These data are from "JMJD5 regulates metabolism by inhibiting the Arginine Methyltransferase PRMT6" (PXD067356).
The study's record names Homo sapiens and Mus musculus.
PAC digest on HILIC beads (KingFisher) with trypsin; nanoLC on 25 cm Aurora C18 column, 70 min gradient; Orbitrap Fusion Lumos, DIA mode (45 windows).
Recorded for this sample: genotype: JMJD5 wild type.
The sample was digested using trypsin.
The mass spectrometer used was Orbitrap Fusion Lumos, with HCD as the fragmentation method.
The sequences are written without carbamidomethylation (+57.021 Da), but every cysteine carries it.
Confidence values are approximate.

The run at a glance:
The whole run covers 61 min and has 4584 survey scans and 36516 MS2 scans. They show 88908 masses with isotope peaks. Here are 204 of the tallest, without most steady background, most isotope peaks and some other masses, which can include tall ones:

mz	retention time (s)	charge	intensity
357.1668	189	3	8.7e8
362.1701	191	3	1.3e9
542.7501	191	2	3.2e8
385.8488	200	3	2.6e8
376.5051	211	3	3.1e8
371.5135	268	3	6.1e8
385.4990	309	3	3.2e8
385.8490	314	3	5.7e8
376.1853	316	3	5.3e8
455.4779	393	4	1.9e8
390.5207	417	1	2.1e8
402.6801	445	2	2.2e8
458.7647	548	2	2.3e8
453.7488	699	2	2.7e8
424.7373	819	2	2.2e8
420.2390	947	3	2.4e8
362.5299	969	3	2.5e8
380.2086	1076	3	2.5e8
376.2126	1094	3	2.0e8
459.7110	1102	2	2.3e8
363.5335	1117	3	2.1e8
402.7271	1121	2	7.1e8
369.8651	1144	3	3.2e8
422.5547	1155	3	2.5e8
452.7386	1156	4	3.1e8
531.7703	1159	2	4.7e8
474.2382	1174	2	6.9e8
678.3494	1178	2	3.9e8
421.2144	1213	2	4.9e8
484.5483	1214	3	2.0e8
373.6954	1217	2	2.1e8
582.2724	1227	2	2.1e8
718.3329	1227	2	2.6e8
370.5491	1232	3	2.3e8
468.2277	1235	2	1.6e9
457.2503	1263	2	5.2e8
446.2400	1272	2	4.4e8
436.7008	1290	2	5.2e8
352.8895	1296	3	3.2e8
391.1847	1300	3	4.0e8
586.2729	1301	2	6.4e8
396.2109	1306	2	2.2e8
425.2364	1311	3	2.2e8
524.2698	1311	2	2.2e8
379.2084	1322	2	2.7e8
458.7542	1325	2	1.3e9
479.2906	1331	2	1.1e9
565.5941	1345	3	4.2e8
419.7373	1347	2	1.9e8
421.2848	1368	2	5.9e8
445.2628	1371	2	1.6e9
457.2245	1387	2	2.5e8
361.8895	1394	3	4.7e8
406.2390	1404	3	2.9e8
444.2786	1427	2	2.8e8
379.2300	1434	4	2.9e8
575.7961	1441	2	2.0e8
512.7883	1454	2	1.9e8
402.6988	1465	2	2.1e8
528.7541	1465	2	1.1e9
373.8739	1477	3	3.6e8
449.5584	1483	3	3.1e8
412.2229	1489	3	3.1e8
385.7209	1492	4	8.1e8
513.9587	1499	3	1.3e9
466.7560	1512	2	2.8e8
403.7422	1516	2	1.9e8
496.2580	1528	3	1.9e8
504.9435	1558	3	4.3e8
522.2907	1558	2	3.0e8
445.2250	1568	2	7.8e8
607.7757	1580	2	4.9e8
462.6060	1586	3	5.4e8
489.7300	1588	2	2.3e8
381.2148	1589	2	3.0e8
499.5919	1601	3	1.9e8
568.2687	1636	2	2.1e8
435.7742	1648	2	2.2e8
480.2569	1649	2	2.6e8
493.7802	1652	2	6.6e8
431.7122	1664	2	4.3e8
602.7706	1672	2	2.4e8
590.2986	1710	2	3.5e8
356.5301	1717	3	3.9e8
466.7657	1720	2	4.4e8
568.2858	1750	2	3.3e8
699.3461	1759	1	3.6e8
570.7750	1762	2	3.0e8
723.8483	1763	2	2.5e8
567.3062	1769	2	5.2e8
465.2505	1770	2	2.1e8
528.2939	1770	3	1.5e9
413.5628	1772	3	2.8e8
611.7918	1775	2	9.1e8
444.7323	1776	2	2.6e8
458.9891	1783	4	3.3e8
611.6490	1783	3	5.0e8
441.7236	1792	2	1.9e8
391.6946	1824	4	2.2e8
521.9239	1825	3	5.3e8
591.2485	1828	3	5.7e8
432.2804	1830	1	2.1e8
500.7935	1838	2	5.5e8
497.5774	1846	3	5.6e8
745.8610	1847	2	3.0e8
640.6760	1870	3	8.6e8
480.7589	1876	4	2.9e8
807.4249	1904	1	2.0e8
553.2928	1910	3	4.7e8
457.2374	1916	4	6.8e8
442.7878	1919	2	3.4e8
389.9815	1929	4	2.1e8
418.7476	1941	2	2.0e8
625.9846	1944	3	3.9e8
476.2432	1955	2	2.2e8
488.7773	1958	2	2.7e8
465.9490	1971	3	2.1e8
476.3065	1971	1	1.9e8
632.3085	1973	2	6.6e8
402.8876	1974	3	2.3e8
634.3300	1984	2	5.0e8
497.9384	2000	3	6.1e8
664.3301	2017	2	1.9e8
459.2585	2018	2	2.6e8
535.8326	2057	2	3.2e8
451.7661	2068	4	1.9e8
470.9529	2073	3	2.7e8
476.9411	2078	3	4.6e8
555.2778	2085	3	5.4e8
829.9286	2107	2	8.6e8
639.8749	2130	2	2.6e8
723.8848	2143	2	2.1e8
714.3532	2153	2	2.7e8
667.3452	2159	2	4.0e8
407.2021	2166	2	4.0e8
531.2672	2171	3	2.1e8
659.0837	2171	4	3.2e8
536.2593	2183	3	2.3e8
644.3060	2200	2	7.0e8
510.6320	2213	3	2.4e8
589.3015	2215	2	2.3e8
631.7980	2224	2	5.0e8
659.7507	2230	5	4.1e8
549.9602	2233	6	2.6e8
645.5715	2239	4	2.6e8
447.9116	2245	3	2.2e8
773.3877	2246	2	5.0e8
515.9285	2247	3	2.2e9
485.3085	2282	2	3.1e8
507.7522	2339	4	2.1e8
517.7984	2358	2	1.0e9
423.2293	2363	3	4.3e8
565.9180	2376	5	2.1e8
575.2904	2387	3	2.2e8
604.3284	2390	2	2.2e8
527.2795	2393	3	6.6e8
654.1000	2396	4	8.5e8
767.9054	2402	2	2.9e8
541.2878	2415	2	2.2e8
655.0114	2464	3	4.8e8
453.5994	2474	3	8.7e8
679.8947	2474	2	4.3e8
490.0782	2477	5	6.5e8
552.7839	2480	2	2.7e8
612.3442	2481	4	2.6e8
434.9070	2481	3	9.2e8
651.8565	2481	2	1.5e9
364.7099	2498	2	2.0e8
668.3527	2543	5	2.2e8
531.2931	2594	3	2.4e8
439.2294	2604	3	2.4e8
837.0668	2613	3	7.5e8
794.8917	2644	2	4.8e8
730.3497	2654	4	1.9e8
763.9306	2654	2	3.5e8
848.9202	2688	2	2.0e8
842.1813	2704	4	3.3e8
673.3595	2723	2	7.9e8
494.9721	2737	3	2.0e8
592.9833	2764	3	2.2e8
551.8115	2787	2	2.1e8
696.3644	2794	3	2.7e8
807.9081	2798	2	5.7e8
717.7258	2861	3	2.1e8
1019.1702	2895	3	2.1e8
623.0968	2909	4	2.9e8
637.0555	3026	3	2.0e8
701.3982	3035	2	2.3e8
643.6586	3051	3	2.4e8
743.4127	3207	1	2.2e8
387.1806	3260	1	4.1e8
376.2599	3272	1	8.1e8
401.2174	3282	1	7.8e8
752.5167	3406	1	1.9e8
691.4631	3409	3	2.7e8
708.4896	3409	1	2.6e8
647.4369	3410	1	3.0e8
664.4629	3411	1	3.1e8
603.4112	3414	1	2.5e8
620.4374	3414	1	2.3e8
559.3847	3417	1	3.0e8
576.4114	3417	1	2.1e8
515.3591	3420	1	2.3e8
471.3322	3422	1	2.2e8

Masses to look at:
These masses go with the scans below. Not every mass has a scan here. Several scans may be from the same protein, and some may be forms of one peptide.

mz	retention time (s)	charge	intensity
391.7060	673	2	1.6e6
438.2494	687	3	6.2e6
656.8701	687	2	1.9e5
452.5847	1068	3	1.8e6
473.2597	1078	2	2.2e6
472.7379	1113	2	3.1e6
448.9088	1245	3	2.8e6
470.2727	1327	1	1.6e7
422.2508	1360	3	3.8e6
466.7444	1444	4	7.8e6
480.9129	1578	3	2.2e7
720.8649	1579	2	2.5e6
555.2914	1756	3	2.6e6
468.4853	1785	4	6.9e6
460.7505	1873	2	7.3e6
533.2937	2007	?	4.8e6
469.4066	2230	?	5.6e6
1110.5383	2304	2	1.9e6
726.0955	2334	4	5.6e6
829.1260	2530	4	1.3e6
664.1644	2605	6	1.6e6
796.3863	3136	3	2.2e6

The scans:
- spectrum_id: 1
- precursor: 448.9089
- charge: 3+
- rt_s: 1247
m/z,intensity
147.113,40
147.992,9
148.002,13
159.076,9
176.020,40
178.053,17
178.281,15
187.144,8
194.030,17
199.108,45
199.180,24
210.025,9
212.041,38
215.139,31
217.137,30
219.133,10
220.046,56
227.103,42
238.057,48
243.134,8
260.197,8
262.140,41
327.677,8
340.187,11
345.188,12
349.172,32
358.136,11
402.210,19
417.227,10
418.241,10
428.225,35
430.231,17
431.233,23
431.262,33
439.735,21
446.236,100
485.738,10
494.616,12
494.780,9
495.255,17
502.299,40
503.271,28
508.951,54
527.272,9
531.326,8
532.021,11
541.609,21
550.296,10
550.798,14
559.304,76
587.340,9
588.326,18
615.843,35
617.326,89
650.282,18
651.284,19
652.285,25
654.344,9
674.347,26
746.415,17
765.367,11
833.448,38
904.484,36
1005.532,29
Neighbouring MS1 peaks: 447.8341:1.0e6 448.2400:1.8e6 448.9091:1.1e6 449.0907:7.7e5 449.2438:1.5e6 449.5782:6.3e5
Annotation: nothing assigned
Proposed sequence: not identified

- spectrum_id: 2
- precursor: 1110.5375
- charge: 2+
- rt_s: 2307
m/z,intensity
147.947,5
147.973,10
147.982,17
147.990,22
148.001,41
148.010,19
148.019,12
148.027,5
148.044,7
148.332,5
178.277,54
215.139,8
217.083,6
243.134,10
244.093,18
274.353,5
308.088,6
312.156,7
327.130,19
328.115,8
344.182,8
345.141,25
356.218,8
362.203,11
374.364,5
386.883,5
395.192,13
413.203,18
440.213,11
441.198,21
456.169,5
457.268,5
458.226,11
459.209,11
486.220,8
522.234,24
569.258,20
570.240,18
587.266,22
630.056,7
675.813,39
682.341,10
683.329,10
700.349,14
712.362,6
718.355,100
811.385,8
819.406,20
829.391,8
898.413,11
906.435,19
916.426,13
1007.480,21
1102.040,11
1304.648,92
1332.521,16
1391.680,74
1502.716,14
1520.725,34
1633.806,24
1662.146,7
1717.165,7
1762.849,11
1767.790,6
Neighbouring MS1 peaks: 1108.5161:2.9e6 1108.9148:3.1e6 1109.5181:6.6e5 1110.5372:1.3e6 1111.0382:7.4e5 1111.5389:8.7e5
Annotation: y3 362.203, y4 522.234, y6 718.355, y7 819.406, y8 906.435, y9 1007.480, y12 1304.648, y13 1391.680, y14 1520.725, y15 1633.806, y16 1762.849, b2 244.093, b3 345.141, b4 458.226, b5 587.266, b6 700.349, b7 829.391, b8 916.426, b14 1502.716, b3-H2O 327.130, b3-NH3 328.115, b4-H2O 440.213, b4-NH3 441.198, b5-H2O 569.258, b5-NH3 570.240, b6-H2O 682.341, b6-NH3 683.329, b7-H2O 811.385, b8-H2O 898.413, int TL 215.139, int DT 217.083, int LE 243.134, int TLE 344.182, int LEL 356.218, int TLEL 457.268, int DTLE 459.209
Proposed sequence: QDTLELESPSLTSTPVCSQK
Assignment confidence: confident, 99%
From: Myb-related protein B (MYBL2, P10244)

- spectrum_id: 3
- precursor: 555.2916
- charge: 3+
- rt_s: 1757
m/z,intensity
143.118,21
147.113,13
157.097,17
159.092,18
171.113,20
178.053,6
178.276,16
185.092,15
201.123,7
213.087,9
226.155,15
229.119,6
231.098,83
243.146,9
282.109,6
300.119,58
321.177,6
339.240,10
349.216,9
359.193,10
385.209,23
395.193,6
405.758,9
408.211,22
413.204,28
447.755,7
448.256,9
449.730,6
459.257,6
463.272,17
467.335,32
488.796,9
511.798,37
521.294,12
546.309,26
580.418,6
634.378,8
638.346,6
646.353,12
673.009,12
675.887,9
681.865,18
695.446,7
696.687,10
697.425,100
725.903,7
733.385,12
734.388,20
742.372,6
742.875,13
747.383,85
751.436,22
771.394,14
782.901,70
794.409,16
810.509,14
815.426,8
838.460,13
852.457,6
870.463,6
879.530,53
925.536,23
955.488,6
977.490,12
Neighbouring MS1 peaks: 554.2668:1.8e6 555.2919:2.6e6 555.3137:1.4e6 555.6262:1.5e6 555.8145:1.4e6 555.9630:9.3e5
Annotation: y1 147.113, y3 321.177, y4 408.211, y5 521.294, y6 634.378, y7 794.409, y12++ 681.865, y13++ 747.383, y14++ 782.901, b2 171.113, b7 771.394, b8 870.463, b8-H2O 852.457, a2 143.118
Proposed sequence: VAMNRAQVCLISSSK
Assignment confidence: confident, 99%
From: General transcription factor 3C polypeptide 3 (GTF3C3, Q9Y5Q9)

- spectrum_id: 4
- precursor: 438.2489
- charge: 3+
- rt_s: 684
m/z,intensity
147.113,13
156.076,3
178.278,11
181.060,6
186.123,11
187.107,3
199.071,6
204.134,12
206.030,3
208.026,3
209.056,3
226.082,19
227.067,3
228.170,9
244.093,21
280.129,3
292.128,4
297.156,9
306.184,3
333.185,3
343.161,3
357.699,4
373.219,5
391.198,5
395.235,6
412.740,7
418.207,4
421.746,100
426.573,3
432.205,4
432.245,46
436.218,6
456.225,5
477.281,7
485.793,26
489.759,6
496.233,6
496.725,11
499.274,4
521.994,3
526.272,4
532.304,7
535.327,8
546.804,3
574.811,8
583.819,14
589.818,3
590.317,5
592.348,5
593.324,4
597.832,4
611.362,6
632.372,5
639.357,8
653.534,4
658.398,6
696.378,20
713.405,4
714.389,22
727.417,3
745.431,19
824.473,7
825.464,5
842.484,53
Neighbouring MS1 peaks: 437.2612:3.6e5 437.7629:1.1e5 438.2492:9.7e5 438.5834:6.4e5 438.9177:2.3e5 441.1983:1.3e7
Annotation: y1 147.113, y2 204.134, y6 658.398, y7 745.431, y7++ 373.219, y8 842.484, y8++ 421.746, y9++ 485.793, y10++ 535.327, y11++ 592.348, y11+++ 395.235, b2 244.093, b3 343.161, b11++ 583.819, y2-H2O 186.123, y2-NH3 187.107, y7-H2O 727.417, y8-H2O 824.473, y8-NH3 825.464, y8-H2O++ 412.740, y9-NH3++ 477.281, b2-H2O 226.082, b2-NH3 227.067, b9-H2O++ 489.759, b11-H2O++ 574.811, p-H2O+++ 432.245, int VK 228.170, int PSGRQ 526.272, int PSGRQI 639.357
Proposed sequence: ENVKPSGRQIGK
Assignment confidence: confident, 99%
From: THO complex subunit 2 (THOC2, Q8NI27)

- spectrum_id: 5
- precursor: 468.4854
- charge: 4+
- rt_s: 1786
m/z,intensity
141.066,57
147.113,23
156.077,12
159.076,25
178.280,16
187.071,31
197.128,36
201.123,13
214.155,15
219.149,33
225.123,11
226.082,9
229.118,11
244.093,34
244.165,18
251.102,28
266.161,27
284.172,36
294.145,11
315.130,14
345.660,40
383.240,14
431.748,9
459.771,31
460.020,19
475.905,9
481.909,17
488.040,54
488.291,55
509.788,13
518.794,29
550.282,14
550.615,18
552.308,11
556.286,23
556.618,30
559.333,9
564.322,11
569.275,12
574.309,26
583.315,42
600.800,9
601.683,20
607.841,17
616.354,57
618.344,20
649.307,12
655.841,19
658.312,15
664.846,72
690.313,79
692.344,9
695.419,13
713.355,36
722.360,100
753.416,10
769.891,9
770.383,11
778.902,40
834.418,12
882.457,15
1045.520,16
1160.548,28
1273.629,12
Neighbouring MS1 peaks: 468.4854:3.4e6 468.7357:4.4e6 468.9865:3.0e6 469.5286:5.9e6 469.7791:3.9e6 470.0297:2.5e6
Annotation: y1 147.113, y2 284.172, y3 383.240, y8++ 518.794, y9++ 583.315, y10++ 664.846, y11++ 722.360, y11+++ 481.909, y12++ 778.902, b2 187.071, b3 315.130, y2-H2O 266.161, y9-H2O++ 574.309, y10-H2O++ 655.841, y11-H2O++ 713.355, y12-H2O++ 769.891, y12-NH3++ 770.383, y13-NH3++ 834.418, a2 159.076
Proposed sequence: ADQLDYENFRHVVHK
Assignment confidence: confident, 99%
From: THO complex subunit 2 (THOC2, Q8NI27)

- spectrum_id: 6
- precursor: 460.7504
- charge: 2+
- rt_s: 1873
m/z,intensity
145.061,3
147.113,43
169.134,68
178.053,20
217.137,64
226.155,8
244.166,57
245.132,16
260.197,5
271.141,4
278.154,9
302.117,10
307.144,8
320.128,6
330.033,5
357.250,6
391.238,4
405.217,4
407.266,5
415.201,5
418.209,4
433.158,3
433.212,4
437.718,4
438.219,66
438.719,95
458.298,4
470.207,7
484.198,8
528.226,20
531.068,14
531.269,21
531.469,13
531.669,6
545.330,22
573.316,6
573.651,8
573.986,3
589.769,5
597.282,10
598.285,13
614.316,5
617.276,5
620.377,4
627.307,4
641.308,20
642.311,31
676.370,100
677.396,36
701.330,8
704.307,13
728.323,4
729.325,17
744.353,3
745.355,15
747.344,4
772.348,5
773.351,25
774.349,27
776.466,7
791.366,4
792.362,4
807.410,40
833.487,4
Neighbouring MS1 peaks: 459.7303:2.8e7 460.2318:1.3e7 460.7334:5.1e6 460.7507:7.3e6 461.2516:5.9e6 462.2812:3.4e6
Annotation: y1 147.113, y2 244.166, y3 357.250, y4 458.298, y5 545.330, y6 676.370, y7 807.410, b2 245.132, y2-H2O 226.155, a2 217.137, int MST-H2O 302.117, int MST 320.128, int MSTL 433.212
Proposed sequence: LMMSTLPK
Assignment confidence: confident, 99%
From: Myb-related protein B (MYBL2, P10244)
Likely co-fragmented peptide: SGVGNVFIK (2+, m/z 460.76): b2 145.061, y2 260.197, y3 407.266, y5 620.377, y6 677.396, y7 776.466, y8 833.487

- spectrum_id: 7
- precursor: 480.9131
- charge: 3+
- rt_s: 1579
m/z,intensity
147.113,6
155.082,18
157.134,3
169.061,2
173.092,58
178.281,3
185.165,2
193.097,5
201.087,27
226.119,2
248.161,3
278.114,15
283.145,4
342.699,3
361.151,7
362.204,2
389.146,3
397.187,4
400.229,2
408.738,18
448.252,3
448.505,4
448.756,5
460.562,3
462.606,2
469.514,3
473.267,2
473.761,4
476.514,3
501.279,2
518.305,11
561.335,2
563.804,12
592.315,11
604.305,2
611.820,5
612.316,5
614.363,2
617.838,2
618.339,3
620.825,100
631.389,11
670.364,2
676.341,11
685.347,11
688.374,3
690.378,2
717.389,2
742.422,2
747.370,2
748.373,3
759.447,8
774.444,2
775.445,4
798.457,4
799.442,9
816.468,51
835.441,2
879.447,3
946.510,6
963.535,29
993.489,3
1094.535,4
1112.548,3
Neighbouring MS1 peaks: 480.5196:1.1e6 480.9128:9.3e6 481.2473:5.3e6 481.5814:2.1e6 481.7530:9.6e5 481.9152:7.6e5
Annotation: y1 147.113, y2 248.161, y3 362.204, y4 518.305, y5 631.389, y6 759.447, y7 816.468, y7++ 408.738, y8 963.535, y9++ 563.804, y10++ 592.315, y11++ 620.825, y12++ 685.347, b2 201.087, y4-NH3 501.279, y5-NH3 614.363, y6-NH3 742.422, y7-H2O 798.457, y7-NH3 799.442, y7-NH3++ 400.229, y8-NH3 946.510, y8-H2O++ 473.267, y8-NH3++ 473.761, y11-H2O++ 611.820, y11-NH3++ 612.316, y12-H2O++ 676.341, a2 173.092, int GGY 278.114
Proposed sequence: AEGGYFGQIRNTK
Assignment confidence: confident, 99%
From: THO complex subunit 2 (THOC2, Q8NI27)

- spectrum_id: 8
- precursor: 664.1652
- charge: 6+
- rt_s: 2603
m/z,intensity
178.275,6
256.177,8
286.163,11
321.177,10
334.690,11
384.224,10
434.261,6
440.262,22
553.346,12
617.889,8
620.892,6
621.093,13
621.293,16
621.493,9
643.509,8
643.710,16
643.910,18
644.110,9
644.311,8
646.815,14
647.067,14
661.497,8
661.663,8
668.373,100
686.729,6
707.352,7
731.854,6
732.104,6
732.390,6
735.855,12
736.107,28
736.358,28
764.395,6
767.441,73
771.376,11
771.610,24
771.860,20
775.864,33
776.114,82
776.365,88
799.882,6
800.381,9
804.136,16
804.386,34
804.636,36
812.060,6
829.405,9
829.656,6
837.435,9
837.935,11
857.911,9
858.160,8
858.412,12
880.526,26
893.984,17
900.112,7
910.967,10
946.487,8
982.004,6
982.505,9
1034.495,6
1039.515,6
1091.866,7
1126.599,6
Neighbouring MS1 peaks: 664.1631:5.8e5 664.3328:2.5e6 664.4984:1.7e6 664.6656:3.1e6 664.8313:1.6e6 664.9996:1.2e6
Annotation: y3 321.177, y4 434.261, y5++ 286.163, y12++ 707.352, y14++ 837.435, y15++ 910.967, y16++ 946.487, y17++ 982.004, y18++ 1039.515, b2 256.177, b4 440.262, b5 553.346, b6 668.373, b6++ 334.690, b7 767.441, b7++ 384.224, b8 880.526, y14++ isotope 837.935, y17++ isotope 982.505
Proposed sequence: RVPSIDVLCNEFHTPHDAAFFLSRPMYAHHISSK
Assignment confidence: probable, 90%
From: THO complex subunit 2 (THOC2, Q8NI27)

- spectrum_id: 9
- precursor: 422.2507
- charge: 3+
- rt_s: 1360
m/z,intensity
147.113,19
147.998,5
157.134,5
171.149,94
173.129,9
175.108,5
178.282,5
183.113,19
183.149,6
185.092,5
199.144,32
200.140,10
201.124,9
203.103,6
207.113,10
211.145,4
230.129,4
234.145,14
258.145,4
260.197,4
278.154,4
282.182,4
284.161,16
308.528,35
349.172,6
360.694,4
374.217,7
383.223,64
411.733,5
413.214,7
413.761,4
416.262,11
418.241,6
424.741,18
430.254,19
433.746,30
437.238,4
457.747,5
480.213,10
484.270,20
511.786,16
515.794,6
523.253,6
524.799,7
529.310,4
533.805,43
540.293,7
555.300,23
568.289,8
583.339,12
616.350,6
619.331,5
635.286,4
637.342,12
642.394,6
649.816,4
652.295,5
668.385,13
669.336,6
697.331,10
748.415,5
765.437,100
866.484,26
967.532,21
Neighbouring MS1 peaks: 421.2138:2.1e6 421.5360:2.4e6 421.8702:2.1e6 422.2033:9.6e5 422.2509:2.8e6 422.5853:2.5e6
Annotation: y1 147.113, y3 418.241, y4 555.300, y4++ 278.154, y5 668.385, y6 765.437, y6++ 383.223, y7 866.484, y7++ 433.746, y8 967.532, y8++ 484.270, y9++ 533.805, y10++ 583.339, b2 199.144, y6-NH3 748.415, y6-H2O++ 374.217, y7-H2O++ 424.741, y9-H2O++ 524.799, a2 171.149, int VT-CO 173.129, int TT-CO 175.108, int VT-H2O 183.113, int PL-CO 183.149, int TT-H2O 185.092, int VT 201.124, int TT 203.103, int PL 211.145, int PLHRD 619.331
Proposed sequence: VVVTTPLHRDK
Assignment confidence: confident, 99%
From: Myb-related protein B (MYBL2, P10244)

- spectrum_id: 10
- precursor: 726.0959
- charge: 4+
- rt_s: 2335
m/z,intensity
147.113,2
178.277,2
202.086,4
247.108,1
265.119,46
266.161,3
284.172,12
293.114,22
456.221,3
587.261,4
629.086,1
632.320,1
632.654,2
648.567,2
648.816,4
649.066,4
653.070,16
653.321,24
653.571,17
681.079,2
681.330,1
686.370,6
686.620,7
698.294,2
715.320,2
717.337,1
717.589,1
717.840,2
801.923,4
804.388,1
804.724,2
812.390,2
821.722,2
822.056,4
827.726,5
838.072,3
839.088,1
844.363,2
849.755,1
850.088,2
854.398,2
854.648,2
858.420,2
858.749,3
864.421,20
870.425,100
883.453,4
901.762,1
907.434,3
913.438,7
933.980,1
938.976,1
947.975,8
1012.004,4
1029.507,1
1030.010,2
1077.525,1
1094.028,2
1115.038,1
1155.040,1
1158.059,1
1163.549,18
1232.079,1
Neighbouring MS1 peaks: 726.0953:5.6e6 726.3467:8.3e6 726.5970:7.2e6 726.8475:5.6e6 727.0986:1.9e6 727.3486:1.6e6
Annotation: y1 147.113, y2 284.172, y4 456.221, y5 587.261, y6 715.320, y7 844.363, y20+++ 838.072, y21+++ 870.425, y21++++ 653.070, y22+++ 913.438, b2 293.114, b15++ 947.975, b15+++ 632.320, b16++ 1029.507, b17++ 1094.028, b18++ 1158.059, y2-H2O 266.161, y6-NH3 698.294, b10-NH3++ 653.321, b11-NH3++ 717.840, b15-H2O++ 938.976, a2 265.119, b15+++ isotope 632.654, b16++ isotope 1030.010
Proposed sequence: YEPTNVRYLWERSSLYEQMGDHK
Assignment confidence: confident, 99%
From: General transcription factor 3C polypeptide 3 (GTF3C3, Q9Y5Q9)

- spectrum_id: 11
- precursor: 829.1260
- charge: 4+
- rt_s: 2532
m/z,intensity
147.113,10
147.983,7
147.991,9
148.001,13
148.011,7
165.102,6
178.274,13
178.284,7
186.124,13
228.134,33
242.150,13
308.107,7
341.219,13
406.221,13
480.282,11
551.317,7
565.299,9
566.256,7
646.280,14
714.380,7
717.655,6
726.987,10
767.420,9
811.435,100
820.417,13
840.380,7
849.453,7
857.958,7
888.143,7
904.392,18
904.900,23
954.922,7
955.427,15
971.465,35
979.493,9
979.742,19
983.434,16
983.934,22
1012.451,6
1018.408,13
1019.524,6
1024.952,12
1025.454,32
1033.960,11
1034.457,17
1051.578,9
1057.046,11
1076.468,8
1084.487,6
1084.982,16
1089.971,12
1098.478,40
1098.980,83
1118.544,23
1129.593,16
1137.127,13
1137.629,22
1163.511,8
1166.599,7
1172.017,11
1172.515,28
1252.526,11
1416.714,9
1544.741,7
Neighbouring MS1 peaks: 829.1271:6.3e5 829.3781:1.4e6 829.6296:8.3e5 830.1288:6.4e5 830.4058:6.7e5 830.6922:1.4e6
Annotation: y1 147.113, y4 480.282, y5 551.317, y6 714.380, y7 811.435, y7++ 406.221, y8 971.465, y9 1118.544, b6 646.280, b9 1018.408, b15++ 904.392, b16++ 954.922, b17++ 983.434, b18++ 1033.960, b19++ 1098.478, b20++ 1172.017, b18-H2O++ 1024.952, b18-NH3++ 1025.454, b19-NH3++ 1089.971, b20-NH3++ 1163.511, int NL 228.134, int FC 308.107, b15++ isotope 904.900, b16++ isotope 955.427, b17++ isotope 983.934, b18++ isotope 1034.457, b19++ isotope 1098.980, b20++ isotope 1172.515
Proposed sequence: RAESSDEENLPRMYETGTEFCPYASFVK
Assignment confidence: confident, 99%
From: Potassium channel tetramerisation domain containing 1 (Kctd1, E9Q6T9, Mus musculus)

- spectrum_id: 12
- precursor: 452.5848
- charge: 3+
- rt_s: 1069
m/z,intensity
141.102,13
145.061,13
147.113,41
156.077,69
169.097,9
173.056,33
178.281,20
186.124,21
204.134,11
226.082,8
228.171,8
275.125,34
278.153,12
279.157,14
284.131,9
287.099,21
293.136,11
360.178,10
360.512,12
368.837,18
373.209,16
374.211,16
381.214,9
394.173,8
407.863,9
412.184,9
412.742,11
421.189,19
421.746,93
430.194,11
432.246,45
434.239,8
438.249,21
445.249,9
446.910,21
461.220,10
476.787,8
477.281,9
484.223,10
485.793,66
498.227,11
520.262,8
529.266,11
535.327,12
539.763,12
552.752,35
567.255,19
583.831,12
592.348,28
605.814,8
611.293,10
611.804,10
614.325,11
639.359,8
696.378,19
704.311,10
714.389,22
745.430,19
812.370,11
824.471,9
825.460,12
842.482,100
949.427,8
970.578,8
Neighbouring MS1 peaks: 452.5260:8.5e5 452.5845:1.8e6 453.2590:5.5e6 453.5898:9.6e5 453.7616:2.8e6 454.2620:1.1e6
Against scan 4, this peptide measures about 43.01 Da heavier. The peaks in common include scan 4's y1, y2, y7, y8, y8++, y9++, y10++ and y11++. Shifted by that mass: scan 4's b2 to 287.099.
Annotation: y1 147.113, y2 204.134, y7 745.430, y8 842.482, y8++ 421.746, y9 970.578, y9++ 485.793, y10++ 535.327, y11++ 592.348, b1 173.056, b2 287.099, b9++ 520.262, y2-H2O 186.124, y8-H2O 824.471, y8-NH3 825.460, y8-H2O++ 412.742, y9-H2O++ 476.787, y9-NH3++ 477.281, y11-NH3++ 583.831, a1 145.061, p-NH3+++ 446.910, int VK 228.171, int PSGRQI 639.359
Proposed sequence: [Carbamyl]-ENVKPSGRQIGK
Assignment confidence: probable, 90%
From: THO complex subunit 2 (THOC2, Q8NI27)

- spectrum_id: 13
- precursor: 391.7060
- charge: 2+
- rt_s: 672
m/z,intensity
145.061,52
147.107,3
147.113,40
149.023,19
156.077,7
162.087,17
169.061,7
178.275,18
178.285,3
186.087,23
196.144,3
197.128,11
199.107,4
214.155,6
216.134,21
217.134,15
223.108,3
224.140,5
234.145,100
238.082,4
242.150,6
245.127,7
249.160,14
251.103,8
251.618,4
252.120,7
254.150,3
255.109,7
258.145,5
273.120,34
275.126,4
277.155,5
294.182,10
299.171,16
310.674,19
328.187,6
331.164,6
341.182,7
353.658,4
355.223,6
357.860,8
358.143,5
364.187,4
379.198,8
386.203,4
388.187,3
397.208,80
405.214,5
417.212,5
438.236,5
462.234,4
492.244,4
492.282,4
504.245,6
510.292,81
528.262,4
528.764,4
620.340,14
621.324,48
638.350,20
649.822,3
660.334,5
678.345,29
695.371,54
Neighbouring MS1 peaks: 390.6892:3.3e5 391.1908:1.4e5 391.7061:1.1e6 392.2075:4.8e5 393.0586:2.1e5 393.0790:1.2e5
Annotation: y1 147.113, y2 234.145, y3 397.208, y4 510.292, y5 638.350, y6 695.371, b2 145.061, b3 273.120, b4 386.203, y2-H2O 216.134, y3-H2O 379.198, y4-H2O 492.282, y5-H2O 620.340, y5-NH3 621.324, y5-H2O++ 310.674, y6-NH3 678.345, b3-H2O 255.109, a3 245.127, int GQ 186.087, int QL-CO 214.155, int YS-CO 223.108, int QL 242.150, int LY-CO 249.160, int YS 251.103, int LY 277.155, int GQL 299.171, int LYS 364.187, int QLY 405.214, int GQLY 462.234, int QLYS 492.244
Proposed sequence: SGQLYSK
Assignment confidence: confident, 99%
From: Potassium channel tetramerisation domain containing 1 (Kctd1, E9Q6T9, Mus musculus)

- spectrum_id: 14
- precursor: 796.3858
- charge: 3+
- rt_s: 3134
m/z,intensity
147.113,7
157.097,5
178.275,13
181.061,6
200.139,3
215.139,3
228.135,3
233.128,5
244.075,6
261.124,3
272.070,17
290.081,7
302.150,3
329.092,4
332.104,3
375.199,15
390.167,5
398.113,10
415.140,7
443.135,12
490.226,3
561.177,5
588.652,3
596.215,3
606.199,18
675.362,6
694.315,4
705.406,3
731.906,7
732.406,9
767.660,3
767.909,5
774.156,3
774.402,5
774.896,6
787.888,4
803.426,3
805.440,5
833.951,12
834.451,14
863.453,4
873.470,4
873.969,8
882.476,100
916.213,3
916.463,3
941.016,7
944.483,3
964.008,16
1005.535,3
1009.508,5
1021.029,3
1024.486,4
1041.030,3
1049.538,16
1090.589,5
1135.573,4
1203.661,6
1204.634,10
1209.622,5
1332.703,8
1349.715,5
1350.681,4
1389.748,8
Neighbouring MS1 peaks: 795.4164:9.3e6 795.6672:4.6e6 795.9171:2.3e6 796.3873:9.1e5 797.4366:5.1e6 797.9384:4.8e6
Annotation: y1 147.113, y4 375.199, y5 490.226, y7 694.315, y13 1349.715, y13++ 675.362, y14++ 731.906, y15++ 805.440, y16++ 833.951, y17++ 882.476, y18++ 964.008, y19++ 1021.029, y20++ 1049.538, b2 290.081, y17-H2O++ 873.470, y17-NH3++ 873.969, y20-NH3++ 1041.030, b2-H2O 272.070, b3-H2O 329.092, b4-H2O 443.135, b5-H2O 606.199, b14-H2O++ 787.888, int LT 215.139, int YP-CO 233.128, int YP 261.124, int PGF 302.150, int CGN 332.104, y14++ isotope 732.406, y16++ isotope 834.451
Proposed sequence: ECGNYPGFLTILRATGFDGGNK
Assignment confidence: confident, 99%
From: THO complex subunit 2 (THOC2, Q8NI27)

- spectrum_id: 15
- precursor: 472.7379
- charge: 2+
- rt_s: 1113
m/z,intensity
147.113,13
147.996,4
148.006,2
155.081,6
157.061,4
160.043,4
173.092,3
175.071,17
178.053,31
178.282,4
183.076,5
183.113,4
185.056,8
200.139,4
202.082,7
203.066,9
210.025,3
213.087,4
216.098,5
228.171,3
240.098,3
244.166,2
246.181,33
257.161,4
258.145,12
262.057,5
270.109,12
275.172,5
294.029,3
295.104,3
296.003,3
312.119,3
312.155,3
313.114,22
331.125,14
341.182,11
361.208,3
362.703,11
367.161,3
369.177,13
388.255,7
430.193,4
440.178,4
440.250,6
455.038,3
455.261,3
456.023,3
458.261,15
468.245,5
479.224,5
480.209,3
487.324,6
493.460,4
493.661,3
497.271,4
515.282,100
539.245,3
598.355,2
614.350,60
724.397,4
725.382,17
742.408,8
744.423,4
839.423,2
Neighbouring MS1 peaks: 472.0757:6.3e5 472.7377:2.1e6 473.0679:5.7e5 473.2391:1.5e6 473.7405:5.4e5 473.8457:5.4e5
Annotation: y1 147.113, y2 246.181, y3 361.208, y4 458.261, y5 515.282, y5++ 258.145, y6 614.350, y7 742.408, b2 203.066, b3 331.125, b4 430.193, y2-H2O 228.171, y4-H2O 440.250, y5-H2O 497.271, y7-H2O 724.397, y7-NH3 725.382, y7-H2O++ 362.703, b2-H2O 185.056, b3-H2O 313.114, a2 175.071, int GP 155.081, int PD 213.087, int SQ 216.098, int GPD 270.109, int PDV 312.155, int VGPD 369.177
Proposed sequence: DSQVGPDVK
Assignment confidence: confident, 99%
From: Potassium channel tetramerisation domain containing 1 (Kctd1, E9Q6T9, Mus musculus)

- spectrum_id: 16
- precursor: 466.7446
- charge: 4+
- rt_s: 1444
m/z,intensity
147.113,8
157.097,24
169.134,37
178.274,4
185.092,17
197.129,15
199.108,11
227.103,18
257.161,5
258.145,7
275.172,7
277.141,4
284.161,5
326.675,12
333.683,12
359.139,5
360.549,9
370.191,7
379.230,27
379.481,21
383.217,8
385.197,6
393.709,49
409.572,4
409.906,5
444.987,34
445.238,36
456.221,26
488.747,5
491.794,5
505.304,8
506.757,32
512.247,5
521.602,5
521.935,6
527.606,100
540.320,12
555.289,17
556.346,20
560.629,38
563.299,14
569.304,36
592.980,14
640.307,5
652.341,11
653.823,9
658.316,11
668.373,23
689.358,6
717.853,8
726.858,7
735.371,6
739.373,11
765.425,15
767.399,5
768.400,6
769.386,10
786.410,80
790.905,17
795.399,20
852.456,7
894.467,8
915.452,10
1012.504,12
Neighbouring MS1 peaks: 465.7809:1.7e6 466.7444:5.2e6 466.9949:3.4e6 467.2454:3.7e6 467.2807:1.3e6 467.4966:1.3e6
Annotation: y1 147.113, y2 275.172, y5 689.358, y6 786.410, y6++ 393.709, y7 915.452, y8 1012.504, y8++ 506.757, y9++ 563.299, y13++ 790.905, y13+++ 527.606, y14+++ 560.629, y15+++ 592.980, y15++++ 444.987, b2 185.092, b3 284.161, b7 739.373, b7++ 370.191, b8 852.456, b14++ 795.399, y2-H2O 257.161, y2-NH3 258.145, y6-H2O 768.400, y6-NH3 769.386, y6-NH3++ 385.197, a2 157.097, int PV-CO 169.134, int PV 197.129, int PE-CO 199.108, int PE 227.103, int PRSD 456.221, int EPER 512.247, int PRSDI 569.304, int PEREQ 640.307, int PVPRSD 652.341, y15++++ isotope 445.238
Proposed sequence: SPVPRSDIPEPEREQK
Assignment confidence: confident, 99%
From: THO complex subunit 2 (THOC2, Q8NI27)

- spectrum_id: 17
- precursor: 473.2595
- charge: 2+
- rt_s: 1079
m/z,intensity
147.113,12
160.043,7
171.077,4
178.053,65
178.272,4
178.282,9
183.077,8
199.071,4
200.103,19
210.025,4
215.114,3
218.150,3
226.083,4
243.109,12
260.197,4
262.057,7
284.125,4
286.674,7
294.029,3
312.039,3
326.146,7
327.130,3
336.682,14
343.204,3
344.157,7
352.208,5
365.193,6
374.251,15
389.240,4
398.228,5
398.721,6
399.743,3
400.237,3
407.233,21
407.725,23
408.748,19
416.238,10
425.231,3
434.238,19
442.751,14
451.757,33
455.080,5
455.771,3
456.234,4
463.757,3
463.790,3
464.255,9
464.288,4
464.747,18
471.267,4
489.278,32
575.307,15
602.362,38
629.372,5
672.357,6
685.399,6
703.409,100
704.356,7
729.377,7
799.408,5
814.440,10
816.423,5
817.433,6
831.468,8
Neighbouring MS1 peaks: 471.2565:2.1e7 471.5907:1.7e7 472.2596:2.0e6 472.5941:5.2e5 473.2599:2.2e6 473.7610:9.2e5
Annotation: y1 147.113, y2 218.150, y3 374.251, y4 489.278, y5 602.362, y6 703.409, y6++ 352.208, y7 831.468, y7++ 416.238, b2 243.109, b3 344.157, b7 799.408, y4-H2O 471.267, y6-H2O 685.399, y6-H2O++ 343.204, y7-NH3 814.440, y7-H2O++ 407.233, y7-NH3++ 407.725, b2-NH3 226.083, b3-H2O 326.146, b3-NH3 327.130, a2 215.114, p-H2O++ 464.255, p-NH3++ 464.747
Proposed sequence: [Carbamyl]-AQTIDRAK
Assignment confidence: probable, 85%
From: THO complex subunit 2 (THOC2, Q8NI27)

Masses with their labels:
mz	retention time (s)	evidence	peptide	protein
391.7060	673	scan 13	SGQLYSK	Kctd1
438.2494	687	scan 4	ENVKPSGRQIGK	THOC2
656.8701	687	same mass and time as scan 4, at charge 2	ENVKPSGRQIGK	THOC2
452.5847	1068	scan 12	[Carbamyl]-ENVKPSGRQIGK	THOC2
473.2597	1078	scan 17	[Carbamyl]-AQTIDRAK	THOC2
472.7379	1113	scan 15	DSQVGPDVK	Kctd1
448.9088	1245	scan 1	unknown	-
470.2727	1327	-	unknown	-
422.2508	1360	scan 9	VVVTTPLHRDK	MYBL2
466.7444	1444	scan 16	SPVPRSDIPEPEREQK	THOC2
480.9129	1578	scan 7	AEGGYFGQIRNTK	THOC2
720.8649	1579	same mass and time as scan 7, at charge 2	AEGGYFGQIRNTK	THOC2
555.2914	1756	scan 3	VAMNRAQVCLISSSK	GTF3C3
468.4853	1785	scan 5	ADQLDYENFRHVVHK	THOC2
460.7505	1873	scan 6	LMMSTLPK	MYBL2
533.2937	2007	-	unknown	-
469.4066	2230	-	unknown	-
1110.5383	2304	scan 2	QDTLELESPSLTSTPVCSQK	MYBL2
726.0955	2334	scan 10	YEPTNVRYLWERSSLYEQMGDHK	GTF3C3
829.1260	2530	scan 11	RAESSDEENLPRMYETGTEFCPYASFVK	Kctd1
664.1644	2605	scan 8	RVPSIDVLCNEFHTPHDAAFFLSRPMYAHHISSK	THOC2
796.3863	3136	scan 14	ECGNYPGFLTILRATGFDGGNK	THOC2

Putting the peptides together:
- Scans 2, 6 and 9: 3 peptides of Myb-related protein B (MYBL2, P10244). These scans cover residues 463-493 and 597-604 of its 700 residues.
- Scans 3 and 10: 2 peptides of General transcription factor 3C polypeptide 3 (GTF3C3, Q9Y5Q9). These scans cover residues 246-268 and 566-580 of its 886 residues.
- Scans 4, 5, 7, 8, 12, 14, 16 and 17: 7 peptides of THO complex subunit 2 (THOC2, Q8NI27). These scans cover residues 543-550, 559-570, 711-723, 796-829, 1063-1099 and 1393-1408 of its 1593 residues.
- Scans 11, 13 and 15: 3 peptides of Potassium channel tetramerisation domain containing 1 (Kctd1, E9Q6T9, Mus musculus). These scans cover residues 214-220, 361-388 and 514-522 of its 861 residues.